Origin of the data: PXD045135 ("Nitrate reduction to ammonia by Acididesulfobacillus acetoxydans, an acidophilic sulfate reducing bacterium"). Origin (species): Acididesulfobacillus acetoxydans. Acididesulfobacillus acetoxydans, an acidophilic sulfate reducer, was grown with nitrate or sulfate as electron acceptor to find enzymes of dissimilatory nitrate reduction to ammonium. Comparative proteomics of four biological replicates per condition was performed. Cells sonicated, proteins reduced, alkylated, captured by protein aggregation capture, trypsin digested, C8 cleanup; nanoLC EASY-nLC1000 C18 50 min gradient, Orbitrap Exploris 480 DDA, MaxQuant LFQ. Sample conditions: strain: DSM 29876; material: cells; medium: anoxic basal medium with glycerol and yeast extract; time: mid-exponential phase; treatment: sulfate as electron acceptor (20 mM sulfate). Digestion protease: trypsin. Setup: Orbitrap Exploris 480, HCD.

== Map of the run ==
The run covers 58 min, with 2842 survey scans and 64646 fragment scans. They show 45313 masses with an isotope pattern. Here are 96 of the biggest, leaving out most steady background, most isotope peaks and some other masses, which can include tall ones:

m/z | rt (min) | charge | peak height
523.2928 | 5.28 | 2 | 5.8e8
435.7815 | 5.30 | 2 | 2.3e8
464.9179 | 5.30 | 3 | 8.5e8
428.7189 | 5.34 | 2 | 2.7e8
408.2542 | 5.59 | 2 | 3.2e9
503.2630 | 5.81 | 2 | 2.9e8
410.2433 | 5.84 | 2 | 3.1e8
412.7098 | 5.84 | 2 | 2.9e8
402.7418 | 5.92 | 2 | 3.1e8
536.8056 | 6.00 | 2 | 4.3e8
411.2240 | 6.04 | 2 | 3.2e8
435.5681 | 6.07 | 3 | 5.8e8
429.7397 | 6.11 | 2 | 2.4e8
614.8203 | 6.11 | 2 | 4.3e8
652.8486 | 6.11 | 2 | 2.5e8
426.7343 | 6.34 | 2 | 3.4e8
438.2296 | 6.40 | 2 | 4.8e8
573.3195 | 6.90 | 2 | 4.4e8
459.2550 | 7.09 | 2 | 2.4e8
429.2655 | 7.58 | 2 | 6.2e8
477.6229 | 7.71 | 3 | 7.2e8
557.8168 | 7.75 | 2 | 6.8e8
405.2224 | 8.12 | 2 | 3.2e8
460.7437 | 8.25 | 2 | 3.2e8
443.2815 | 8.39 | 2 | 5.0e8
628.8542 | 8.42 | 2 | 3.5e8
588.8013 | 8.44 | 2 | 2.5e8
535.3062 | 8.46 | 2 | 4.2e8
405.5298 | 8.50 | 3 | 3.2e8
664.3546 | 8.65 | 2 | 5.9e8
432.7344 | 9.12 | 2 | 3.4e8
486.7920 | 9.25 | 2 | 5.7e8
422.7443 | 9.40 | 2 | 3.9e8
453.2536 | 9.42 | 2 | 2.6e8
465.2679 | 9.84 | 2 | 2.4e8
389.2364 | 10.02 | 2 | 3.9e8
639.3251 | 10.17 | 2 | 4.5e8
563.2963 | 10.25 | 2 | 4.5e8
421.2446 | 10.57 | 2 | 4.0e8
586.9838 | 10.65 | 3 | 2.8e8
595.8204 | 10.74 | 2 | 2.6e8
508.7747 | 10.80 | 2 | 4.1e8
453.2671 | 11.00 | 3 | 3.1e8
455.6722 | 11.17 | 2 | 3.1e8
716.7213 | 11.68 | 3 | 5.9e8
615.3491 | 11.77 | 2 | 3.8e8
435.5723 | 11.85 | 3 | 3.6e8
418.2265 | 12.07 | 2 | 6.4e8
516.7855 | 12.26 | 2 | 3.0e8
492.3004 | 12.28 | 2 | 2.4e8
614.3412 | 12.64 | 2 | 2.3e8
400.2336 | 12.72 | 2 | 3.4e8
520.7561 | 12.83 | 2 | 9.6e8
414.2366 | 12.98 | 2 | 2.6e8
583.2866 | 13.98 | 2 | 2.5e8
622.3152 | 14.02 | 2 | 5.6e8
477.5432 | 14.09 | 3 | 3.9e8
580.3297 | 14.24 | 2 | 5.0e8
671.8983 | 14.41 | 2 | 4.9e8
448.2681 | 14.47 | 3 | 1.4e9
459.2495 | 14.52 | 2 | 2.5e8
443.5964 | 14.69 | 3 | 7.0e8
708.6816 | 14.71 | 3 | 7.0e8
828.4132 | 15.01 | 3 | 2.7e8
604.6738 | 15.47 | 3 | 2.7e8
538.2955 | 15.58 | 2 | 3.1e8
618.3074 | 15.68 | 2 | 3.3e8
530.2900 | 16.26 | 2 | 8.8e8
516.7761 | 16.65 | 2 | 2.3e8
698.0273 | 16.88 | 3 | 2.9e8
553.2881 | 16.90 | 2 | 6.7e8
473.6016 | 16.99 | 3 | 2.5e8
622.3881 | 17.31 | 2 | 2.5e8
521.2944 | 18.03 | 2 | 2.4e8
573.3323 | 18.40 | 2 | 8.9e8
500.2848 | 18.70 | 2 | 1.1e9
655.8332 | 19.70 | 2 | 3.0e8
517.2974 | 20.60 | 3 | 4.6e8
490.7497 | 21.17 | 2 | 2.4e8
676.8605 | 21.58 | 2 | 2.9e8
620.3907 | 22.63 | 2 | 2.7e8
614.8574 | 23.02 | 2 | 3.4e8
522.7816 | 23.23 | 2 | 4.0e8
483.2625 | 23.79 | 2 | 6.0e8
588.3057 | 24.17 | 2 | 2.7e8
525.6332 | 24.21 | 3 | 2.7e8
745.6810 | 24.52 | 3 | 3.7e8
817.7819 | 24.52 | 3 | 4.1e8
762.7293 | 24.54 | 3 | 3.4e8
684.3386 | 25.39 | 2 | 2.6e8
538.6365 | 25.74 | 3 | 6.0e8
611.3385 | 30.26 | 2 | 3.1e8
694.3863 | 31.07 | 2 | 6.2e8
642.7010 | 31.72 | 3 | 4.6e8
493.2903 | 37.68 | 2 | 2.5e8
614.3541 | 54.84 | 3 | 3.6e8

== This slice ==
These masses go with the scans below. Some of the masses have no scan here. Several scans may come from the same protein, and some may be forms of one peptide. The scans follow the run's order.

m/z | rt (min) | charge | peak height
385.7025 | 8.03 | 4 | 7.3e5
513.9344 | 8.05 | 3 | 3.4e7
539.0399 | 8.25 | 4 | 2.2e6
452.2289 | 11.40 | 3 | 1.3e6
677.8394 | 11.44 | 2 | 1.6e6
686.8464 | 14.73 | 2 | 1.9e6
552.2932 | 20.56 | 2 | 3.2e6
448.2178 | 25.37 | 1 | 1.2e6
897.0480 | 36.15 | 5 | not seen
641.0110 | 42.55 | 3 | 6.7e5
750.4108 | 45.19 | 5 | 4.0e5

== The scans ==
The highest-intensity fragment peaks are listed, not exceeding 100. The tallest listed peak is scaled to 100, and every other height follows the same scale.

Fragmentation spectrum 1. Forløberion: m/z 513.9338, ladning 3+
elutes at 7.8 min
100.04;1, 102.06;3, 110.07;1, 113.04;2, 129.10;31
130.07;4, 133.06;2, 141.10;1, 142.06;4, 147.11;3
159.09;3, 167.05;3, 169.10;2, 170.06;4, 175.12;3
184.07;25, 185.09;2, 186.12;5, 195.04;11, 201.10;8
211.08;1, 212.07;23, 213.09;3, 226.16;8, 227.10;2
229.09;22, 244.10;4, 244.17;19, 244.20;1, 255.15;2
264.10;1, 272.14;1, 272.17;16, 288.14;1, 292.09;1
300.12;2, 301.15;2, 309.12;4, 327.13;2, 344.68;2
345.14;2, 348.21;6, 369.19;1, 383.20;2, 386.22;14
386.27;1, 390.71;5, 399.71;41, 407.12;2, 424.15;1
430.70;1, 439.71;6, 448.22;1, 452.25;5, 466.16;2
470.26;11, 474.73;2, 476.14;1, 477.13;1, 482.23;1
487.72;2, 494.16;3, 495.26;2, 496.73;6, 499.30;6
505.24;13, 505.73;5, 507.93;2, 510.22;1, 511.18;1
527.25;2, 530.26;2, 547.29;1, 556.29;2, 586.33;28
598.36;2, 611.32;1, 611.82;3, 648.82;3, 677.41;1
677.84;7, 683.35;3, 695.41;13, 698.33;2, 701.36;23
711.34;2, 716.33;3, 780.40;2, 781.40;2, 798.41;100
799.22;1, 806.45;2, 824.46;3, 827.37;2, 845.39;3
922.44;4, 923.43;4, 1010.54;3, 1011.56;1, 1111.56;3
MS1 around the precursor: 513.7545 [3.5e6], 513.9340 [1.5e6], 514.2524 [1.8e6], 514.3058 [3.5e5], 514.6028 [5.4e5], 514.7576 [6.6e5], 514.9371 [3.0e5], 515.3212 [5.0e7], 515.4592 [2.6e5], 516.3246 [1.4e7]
Candidates: {"GKDQTWEPKPEPK": "secure, 99%"}
Marked peaks: 147.11 is y(1); 244.17 is y(2); 470.26 is y(4); 598.36 is y(5); 695.41 is y(6); 348.21 is y(6)++; 824.46 is y(7); 1010.54 is y(8); 556.29 is y(9)++; 677.84 is y(11)++; 186.12 is b(2); 301.15 is b(3); 530.26 is b(5); 716.33 is b(6); 845.39 is b(7); 648.82 is b(11)++; 129.10 is y(1)-H2O; 226.16 is y(2)-H2O; 452.25 is y(4)-H2O; 806.45 is y(7)-H2O; 547.29 is y(9)-H2O++; 611.32 is y(10)-H2O++; 611.82 is y(10)-NH3++; 169.10 is b(2)-NH3; 698.33 is b(6)-H2O; 827.37 is b(7)-H2O; 507.93 is prec-H2O+++; 102.06 is Imm-E; 159.09 is Imm-W
Apparently also in the isolation window: NNPDSLNPR/2 at m/z 513.75, with 175.12 is y(1); 229.09 is b(2); 272.17 is y(2); 386.22 is y(3); 499.30 is y(4); 586.33 is y(5); 701.36 is y(6); 798.41 is y(7)

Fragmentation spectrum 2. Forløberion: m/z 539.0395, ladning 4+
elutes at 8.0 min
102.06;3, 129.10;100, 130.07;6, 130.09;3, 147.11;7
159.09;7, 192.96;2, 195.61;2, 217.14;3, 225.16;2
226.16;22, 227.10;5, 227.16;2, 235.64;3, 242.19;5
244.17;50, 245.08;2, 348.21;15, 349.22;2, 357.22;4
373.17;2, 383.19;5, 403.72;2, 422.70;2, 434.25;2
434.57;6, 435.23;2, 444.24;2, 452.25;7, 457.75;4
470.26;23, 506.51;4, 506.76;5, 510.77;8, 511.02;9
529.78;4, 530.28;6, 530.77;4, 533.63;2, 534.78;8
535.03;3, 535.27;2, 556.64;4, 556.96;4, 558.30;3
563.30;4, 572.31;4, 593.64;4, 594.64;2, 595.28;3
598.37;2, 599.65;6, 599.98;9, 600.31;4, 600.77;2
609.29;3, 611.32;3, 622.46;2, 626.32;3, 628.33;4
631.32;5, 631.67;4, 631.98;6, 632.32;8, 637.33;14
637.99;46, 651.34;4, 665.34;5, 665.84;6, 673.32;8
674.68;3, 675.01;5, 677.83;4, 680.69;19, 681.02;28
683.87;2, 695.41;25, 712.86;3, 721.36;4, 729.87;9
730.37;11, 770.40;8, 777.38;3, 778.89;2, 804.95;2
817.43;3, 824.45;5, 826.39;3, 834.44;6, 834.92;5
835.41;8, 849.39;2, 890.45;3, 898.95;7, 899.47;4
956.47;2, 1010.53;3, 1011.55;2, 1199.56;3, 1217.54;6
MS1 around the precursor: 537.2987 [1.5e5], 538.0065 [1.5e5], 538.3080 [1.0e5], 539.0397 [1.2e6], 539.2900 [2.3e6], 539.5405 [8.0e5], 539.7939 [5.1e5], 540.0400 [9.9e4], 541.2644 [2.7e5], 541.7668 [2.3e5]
Compared with scan 1, the neutral mass is about 613.35 Da heavier. Shared peaks include scan 1's y(1), y(2), y(4), y(6), y(6)++, y(7), y(8) and y(11)++.
Candidates: {"LKDEKGKDQTWEPKPEPK": "secure, 99%"}
Marked peaks: 147.11 is y(1); 244.17 is y(2); 470.26 is y(4); 235.64 is y(4)++; 695.41 is y(6); 348.21 is y(6)++; 824.45 is y(7); 1010.53 is y(8); 677.83 is y(11)++; 770.40 is y(13)++; 834.44 is y(14)++; 556.64 is y(14)+++; 599.65 is y(15)+++; 956.47 is y(16)++; 637.99 is y(16)+++; 680.69 is y(17)+++; 510.77 is y(17)++++; 242.19 is b(2); 357.22 is b(3); 457.75 is b(8)++; 572.31 is b(10)++; 665.34 is b(11)++; 729.87 is b(12)++; 637.33 is b(16)+++; 129.10 is y(1)-H2O; 130.09 is y(1)-NH3; 226.16 is y(2)-H2O; 452.25 is y(4)-H2O; 403.72 is y(7)-H2O++; 611.32 is y(10)-H2O++; 890.45 is y(15)-NH3++; 225.16 is b(2)-NH3; 563.30 is b(10)-H2O++; 721.36 is b(12)-NH3++; 534.78 is prec-NH3++++; 227.10 is int. EP; 245.08 is int. DE; 373.17 is int. KDE; 102.06 is Imm-E; 159.09 is Imm-W; 511.02 is y(17)++++ 13C; 535.03 is prec-NH3++++ 13C; 599.98 is y(15)+++ 13C; 665.84 is b(11)++ 13C; 681.02 is y(17)+++ 13C; 730.37 is b(12)++ 13C

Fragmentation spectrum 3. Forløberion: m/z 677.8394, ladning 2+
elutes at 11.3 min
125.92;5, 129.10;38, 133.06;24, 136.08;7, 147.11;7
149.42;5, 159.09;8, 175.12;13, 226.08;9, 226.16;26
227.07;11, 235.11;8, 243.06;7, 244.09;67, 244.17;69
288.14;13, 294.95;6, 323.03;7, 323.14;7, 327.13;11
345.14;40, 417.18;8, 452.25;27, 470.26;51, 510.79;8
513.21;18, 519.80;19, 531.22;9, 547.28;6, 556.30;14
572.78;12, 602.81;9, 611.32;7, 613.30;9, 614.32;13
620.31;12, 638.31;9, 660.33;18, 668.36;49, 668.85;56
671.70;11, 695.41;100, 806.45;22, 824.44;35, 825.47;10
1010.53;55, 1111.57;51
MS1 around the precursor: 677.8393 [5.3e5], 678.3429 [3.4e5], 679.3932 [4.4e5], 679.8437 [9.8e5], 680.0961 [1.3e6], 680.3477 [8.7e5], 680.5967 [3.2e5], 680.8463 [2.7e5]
Relative to scan 1, this peptide measures about 185.12 Da lighter. Shared peaks include that scan's y(1), y(2), y(4), y(6), y(8) and y(9)++. Moved by the same mass: that scan's b(5) to 345.14 (b(3) here), b(6) to 531.22 (b(4) here).
Candidates: {"DQTWEPKPEPK": "secure, 99%"}
Marked peaks: 147.11 is y(1); 244.17 is y(2); 470.26 is y(4); 695.41 is y(6); 1010.53 is y(8); 556.30 is y(9)++; 244.09 is b(2); 345.14 is b(3); 531.22 is b(4); 129.10 is y(1)-H2O; 226.16 is y(2)-H2O; 452.25 is y(4)-H2O; 806.45 is y(7)-H2O; 611.32 is y(10)-H2O++; 226.08 is b(2)-H2O; 227.07 is b(2)-NH3; 327.13 is b(3)-H2O; 513.21 is b(4)-H2O; 288.14 is int. TW; 417.18 is int. TWE; 159.09 is Imm-W

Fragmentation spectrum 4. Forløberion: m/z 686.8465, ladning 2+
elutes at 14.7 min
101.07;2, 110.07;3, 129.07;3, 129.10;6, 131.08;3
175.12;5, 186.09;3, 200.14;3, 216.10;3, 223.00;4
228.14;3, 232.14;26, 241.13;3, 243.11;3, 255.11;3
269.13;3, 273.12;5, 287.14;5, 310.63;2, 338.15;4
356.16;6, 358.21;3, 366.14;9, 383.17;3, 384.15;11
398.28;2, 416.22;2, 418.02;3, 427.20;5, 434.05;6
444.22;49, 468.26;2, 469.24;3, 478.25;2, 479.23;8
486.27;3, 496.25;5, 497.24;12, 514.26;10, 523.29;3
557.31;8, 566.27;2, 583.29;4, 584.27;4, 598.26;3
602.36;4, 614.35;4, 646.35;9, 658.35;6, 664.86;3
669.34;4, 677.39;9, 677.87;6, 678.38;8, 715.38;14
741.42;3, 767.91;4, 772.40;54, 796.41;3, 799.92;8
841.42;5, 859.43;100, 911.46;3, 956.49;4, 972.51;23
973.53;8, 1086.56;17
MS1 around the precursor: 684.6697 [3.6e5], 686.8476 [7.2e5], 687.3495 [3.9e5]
Candidates: {"GAGTNLSGGTIPDGR": "secure, 99%"}
Marked peaks: 175.12 is y(1); 232.14 is y(2); 444.22 is y(4); 557.31 is y(5); 658.35 is y(6); 715.38 is y(7); 772.40 is y(8); 859.43 is y(9); 972.51 is y(10); 1086.56 is y(11); 129.07 is b(2); 186.09 is b(3); 287.14 is b(4); 514.26 is b(6); 427.20 is y(4)-NH3; 841.42 is y(9)-H2O; 478.25 is y(10)-NH3++; 269.13 is b(4)-H2O; 383.17 is b(5)-H2O; 384.15 is b(5)-NH3; 496.25 is b(6)-H2O; 497.24 is b(6)-NH3; 583.29 is b(7)-H2O; 584.27 is b(7)-NH3; 911.46 is b(11)-H2O; 101.07 is a(2); 486.27 is a(6); 200.14 is int. NL-CO; 216.10 is int. TN; 228.14 is int. NL; 255.11 is int. GTN-H2O; 273.12 is int. GTN; 416.22 is int. TNLS

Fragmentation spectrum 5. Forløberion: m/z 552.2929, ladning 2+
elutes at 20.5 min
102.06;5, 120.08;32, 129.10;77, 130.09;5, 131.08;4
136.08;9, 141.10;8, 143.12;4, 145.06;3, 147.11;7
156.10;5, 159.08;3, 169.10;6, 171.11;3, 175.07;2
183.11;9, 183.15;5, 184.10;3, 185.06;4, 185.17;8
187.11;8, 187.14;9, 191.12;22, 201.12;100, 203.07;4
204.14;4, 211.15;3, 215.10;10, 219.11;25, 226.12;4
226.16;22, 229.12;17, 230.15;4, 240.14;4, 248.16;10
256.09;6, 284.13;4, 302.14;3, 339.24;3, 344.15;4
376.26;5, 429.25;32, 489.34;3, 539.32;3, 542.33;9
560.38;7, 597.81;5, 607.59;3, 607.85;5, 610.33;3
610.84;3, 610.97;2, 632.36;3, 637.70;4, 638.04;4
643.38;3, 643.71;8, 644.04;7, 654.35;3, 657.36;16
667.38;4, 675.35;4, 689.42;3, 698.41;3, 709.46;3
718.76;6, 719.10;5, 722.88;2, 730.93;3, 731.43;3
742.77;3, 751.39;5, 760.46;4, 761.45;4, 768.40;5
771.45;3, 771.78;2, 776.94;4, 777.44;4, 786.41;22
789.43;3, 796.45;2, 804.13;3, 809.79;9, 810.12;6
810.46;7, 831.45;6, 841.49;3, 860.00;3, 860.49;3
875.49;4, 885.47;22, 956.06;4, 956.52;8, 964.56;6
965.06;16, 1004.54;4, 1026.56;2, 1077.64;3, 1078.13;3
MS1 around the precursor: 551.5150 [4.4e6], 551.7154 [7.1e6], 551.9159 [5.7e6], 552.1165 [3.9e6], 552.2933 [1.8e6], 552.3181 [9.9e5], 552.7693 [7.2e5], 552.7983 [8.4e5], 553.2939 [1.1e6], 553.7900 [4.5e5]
Candidates: {"FAVEDLPQGK": "secure, 99%"}
Marked peaks: 147.11 is y(1); 204.14 is y(2); 429.25 is y(4); 542.33 is y(5); 657.36 is y(6); 786.41 is y(7); 885.47 is y(8); 956.52 is y(9); 219.11 is b(2); 129.10 is y(1)-H2O; 130.09 is y(1)-NH3; 187.11 is y(2)-NH3; 191.12 is a(2); 344.15 is int. VED; 102.06 is Imm-E; 120.08 is Imm-F

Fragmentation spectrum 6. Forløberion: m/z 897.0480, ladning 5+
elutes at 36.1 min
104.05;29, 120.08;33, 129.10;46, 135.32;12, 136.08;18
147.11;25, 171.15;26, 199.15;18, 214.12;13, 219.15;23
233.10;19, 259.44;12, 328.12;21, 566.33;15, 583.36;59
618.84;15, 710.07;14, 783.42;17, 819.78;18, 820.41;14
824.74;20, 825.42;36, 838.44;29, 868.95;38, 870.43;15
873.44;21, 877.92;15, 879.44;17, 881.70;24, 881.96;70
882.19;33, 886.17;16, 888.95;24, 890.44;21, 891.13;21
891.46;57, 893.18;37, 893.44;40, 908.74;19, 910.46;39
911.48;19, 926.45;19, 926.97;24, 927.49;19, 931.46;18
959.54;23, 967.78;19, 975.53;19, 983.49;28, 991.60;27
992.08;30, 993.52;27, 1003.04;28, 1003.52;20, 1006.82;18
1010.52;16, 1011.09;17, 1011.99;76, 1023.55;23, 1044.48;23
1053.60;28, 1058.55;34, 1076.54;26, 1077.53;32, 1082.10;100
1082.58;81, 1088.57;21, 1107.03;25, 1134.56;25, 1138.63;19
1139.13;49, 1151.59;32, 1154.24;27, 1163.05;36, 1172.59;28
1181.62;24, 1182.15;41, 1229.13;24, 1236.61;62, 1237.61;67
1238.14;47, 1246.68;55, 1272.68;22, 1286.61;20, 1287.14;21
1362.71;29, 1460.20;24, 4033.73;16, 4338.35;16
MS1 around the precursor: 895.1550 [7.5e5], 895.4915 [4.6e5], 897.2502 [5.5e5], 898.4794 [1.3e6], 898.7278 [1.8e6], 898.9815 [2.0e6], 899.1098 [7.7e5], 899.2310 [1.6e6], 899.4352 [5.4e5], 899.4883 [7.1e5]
Candidates: unidentified

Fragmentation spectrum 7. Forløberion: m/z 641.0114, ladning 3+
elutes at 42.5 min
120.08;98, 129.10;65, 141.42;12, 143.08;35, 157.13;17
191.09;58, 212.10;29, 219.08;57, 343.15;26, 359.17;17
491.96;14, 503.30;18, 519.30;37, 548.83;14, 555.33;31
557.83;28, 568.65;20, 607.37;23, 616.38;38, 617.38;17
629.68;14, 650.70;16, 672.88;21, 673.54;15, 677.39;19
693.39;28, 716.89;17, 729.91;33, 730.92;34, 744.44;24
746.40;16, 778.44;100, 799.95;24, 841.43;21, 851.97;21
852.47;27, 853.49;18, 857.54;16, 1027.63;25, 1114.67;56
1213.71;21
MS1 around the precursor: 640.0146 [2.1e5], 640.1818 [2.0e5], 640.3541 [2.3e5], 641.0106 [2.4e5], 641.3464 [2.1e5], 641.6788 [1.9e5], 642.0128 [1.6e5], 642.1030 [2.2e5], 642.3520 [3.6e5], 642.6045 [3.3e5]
Candidates: {"SMFPNMVSGILQIAKER": "secure, 99%"}
Marked peaks: 503.30 is y(4); 616.38 is y(5); 744.44 is y(6); 857.54 is y(7); 1027.63 is y(9); 1114.67 is y(10); 557.83 is y(10)++; 1213.71 is y(11); 607.37 is y(11)++; 672.88 is y(12)++; 729.91 is y(13)++; 778.44 is y(14)++; 519.30 is y(14)+++; 851.97 is y(15)++; 219.08 is b(2); 548.83 is y(10)-H2O++; 191.09 is a(2); 212.10 is int. PN; 343.15 is int. PNM; 359.17 is int. FPN; 120.08 is Imm-F; 852.47 is y(15)++ 13C

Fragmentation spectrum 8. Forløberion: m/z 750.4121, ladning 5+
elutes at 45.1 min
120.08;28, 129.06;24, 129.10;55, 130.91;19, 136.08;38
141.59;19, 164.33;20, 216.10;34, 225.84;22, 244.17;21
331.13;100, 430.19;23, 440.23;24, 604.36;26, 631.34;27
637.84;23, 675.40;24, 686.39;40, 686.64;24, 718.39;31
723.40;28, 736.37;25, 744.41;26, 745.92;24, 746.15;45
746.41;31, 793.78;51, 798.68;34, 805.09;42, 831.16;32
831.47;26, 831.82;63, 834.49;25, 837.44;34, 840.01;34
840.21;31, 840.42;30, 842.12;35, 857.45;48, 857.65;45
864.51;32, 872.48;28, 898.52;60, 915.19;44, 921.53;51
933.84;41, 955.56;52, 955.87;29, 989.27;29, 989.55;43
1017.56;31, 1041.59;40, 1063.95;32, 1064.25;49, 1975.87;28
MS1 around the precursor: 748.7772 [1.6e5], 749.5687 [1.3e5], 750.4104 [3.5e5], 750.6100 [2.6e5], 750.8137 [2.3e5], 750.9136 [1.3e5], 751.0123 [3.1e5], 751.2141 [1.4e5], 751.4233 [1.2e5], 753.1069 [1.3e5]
Candidates: no reliable match

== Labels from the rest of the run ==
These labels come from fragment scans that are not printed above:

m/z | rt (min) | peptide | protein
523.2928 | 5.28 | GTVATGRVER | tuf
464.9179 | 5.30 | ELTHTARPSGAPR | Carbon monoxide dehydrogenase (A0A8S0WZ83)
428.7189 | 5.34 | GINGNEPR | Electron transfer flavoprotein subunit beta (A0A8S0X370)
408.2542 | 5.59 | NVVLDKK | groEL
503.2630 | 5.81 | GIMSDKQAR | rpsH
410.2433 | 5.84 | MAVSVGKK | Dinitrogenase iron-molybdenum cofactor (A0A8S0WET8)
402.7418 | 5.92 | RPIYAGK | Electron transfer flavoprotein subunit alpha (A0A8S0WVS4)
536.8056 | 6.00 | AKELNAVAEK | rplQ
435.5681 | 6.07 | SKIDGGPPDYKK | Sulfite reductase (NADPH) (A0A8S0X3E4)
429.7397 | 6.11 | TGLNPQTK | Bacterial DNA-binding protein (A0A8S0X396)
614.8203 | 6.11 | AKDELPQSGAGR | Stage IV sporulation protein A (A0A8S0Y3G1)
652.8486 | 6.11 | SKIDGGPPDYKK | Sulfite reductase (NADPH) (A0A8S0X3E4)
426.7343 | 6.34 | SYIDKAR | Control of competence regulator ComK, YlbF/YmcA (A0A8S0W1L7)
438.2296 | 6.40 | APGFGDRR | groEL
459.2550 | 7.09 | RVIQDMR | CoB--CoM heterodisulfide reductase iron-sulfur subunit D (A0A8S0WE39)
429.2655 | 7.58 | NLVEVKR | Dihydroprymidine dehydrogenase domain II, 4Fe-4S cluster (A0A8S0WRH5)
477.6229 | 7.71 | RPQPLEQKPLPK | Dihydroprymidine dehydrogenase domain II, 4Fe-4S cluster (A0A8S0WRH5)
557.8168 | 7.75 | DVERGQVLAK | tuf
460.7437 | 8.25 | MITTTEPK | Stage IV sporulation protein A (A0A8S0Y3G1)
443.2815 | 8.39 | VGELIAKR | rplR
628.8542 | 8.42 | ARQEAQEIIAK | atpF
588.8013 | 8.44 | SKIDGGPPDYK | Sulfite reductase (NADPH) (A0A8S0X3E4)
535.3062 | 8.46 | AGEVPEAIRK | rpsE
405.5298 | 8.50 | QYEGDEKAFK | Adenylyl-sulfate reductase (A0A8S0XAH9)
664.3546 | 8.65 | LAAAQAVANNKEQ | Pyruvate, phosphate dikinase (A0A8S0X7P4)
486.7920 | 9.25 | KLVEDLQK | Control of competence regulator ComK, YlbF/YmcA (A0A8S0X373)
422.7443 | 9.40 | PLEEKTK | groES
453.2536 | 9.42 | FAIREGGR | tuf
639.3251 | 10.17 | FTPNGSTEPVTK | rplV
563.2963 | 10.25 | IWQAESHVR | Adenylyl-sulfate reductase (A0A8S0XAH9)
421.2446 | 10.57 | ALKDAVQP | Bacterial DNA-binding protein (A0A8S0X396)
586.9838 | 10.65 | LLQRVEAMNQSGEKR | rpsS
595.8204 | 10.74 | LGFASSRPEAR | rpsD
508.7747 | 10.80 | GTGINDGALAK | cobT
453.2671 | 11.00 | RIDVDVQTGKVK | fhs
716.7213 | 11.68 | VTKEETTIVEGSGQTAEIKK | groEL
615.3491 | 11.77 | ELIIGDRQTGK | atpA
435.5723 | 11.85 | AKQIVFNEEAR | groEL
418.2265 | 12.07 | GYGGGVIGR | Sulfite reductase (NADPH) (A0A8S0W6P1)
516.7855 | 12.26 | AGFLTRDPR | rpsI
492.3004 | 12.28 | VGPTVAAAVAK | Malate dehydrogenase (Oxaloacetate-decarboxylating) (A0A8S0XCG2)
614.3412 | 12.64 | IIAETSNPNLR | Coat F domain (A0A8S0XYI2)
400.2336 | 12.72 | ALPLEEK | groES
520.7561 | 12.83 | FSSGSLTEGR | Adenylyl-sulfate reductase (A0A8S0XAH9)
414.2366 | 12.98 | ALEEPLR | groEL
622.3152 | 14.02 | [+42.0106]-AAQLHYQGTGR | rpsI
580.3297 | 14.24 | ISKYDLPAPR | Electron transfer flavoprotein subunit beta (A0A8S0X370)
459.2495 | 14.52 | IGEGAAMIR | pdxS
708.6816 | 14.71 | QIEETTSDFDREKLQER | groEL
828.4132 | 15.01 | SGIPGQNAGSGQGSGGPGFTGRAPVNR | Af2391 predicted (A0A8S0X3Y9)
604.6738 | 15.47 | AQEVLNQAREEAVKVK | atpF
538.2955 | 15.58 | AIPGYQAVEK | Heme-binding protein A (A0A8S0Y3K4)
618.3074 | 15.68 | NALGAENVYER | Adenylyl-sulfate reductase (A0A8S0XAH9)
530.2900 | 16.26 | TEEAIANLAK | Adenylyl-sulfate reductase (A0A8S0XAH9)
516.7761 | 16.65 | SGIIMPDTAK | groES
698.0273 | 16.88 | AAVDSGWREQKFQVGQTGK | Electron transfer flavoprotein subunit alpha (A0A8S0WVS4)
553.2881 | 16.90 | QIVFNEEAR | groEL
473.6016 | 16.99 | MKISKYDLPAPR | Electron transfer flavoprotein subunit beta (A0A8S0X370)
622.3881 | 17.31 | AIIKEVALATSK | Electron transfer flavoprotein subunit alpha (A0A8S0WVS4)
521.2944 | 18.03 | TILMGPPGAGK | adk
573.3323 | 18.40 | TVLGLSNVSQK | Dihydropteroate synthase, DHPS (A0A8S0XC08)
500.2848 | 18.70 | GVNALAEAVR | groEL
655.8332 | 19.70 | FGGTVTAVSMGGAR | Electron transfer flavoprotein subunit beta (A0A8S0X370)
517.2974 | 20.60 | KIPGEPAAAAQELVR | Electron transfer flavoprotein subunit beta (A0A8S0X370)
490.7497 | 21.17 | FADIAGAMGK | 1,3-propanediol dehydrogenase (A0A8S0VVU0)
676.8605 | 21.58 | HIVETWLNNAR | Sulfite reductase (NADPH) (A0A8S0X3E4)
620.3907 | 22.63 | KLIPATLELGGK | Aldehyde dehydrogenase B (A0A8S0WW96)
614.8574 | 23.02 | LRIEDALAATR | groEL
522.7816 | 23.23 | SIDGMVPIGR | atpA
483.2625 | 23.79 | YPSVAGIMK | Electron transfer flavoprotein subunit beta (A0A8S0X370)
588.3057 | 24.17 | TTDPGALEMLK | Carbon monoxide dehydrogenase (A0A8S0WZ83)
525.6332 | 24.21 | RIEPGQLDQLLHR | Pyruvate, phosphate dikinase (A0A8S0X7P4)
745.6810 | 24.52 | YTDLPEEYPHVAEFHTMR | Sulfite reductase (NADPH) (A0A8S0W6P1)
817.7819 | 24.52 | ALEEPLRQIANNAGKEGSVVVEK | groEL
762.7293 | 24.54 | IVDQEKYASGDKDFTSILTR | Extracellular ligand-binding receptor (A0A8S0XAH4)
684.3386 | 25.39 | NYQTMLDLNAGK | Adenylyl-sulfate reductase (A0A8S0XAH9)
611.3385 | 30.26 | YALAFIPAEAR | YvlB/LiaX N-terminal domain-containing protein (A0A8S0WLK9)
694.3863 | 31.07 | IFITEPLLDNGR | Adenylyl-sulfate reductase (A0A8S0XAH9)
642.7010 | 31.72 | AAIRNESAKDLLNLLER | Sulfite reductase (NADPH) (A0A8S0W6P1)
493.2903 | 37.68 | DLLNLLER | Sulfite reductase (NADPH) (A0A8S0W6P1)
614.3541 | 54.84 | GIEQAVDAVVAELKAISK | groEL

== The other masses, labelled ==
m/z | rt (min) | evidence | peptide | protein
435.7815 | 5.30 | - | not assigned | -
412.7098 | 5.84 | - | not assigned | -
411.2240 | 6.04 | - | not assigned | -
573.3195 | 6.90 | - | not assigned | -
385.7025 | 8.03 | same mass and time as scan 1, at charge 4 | GKDQTWEPKPEPK | CRISPR-associated protein Csh2 (A0A8S0XCT7)
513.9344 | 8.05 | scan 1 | GKDQTWEPKPEPK | CRISPR-associated protein Csh2 (A0A8S0XCT7)
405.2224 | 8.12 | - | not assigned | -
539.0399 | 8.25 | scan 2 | LKDEKGKDQTWEPKPEPK | CRISPR-associated protein Csh2 (A0A8S0XCT7)
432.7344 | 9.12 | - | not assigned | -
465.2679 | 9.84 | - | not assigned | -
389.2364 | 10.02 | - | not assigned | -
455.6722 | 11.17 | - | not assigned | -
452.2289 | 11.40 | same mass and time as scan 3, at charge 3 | DQTWEPKPEPK | CRISPR-associated protein Csh2 (A0A8S0XCT7)
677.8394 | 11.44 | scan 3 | DQTWEPKPEPK | CRISPR-associated protein Csh2 (A0A8S0XCT7)
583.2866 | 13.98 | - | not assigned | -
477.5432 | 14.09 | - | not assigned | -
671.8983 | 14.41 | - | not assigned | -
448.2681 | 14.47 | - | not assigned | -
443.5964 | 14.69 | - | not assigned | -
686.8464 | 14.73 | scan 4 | GAGTNLSGGTIPDGR | CO dehydrogenase flavoprotein-like, FAD-binding, subdomain 2 (A0A8S0WDR4)
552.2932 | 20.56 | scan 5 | FAVEDLPQGK | CRISPR-associated protein Csh2 (A0A8S0XCT7)
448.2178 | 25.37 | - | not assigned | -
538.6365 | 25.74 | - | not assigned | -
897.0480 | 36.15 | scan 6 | not assigned | -
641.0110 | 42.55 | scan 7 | SMFPNMVSGILQIAKER | CO dehydrogenase flavoprotein-like, FAD-binding, subdomain 2 (A0A8S0WDR4)
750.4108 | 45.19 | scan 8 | not assigned | -

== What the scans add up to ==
- Scans 1, 2, 3 and 5: 4 peptides of CRISPR-associated protein Csh2 (DEACI_0126, A0A8S0XCT7). These scans cover residues 122-139 and 319-328 of its 328 residues.
- Scans 4 and 7: 2 peptides of CO dehydrogenase flavoprotein-like, FAD-binding, subdomain 2 (DEACI_0105, A0A8S0WDR4). These scans cover residues 70-84 and 346-362 of its 459 residues.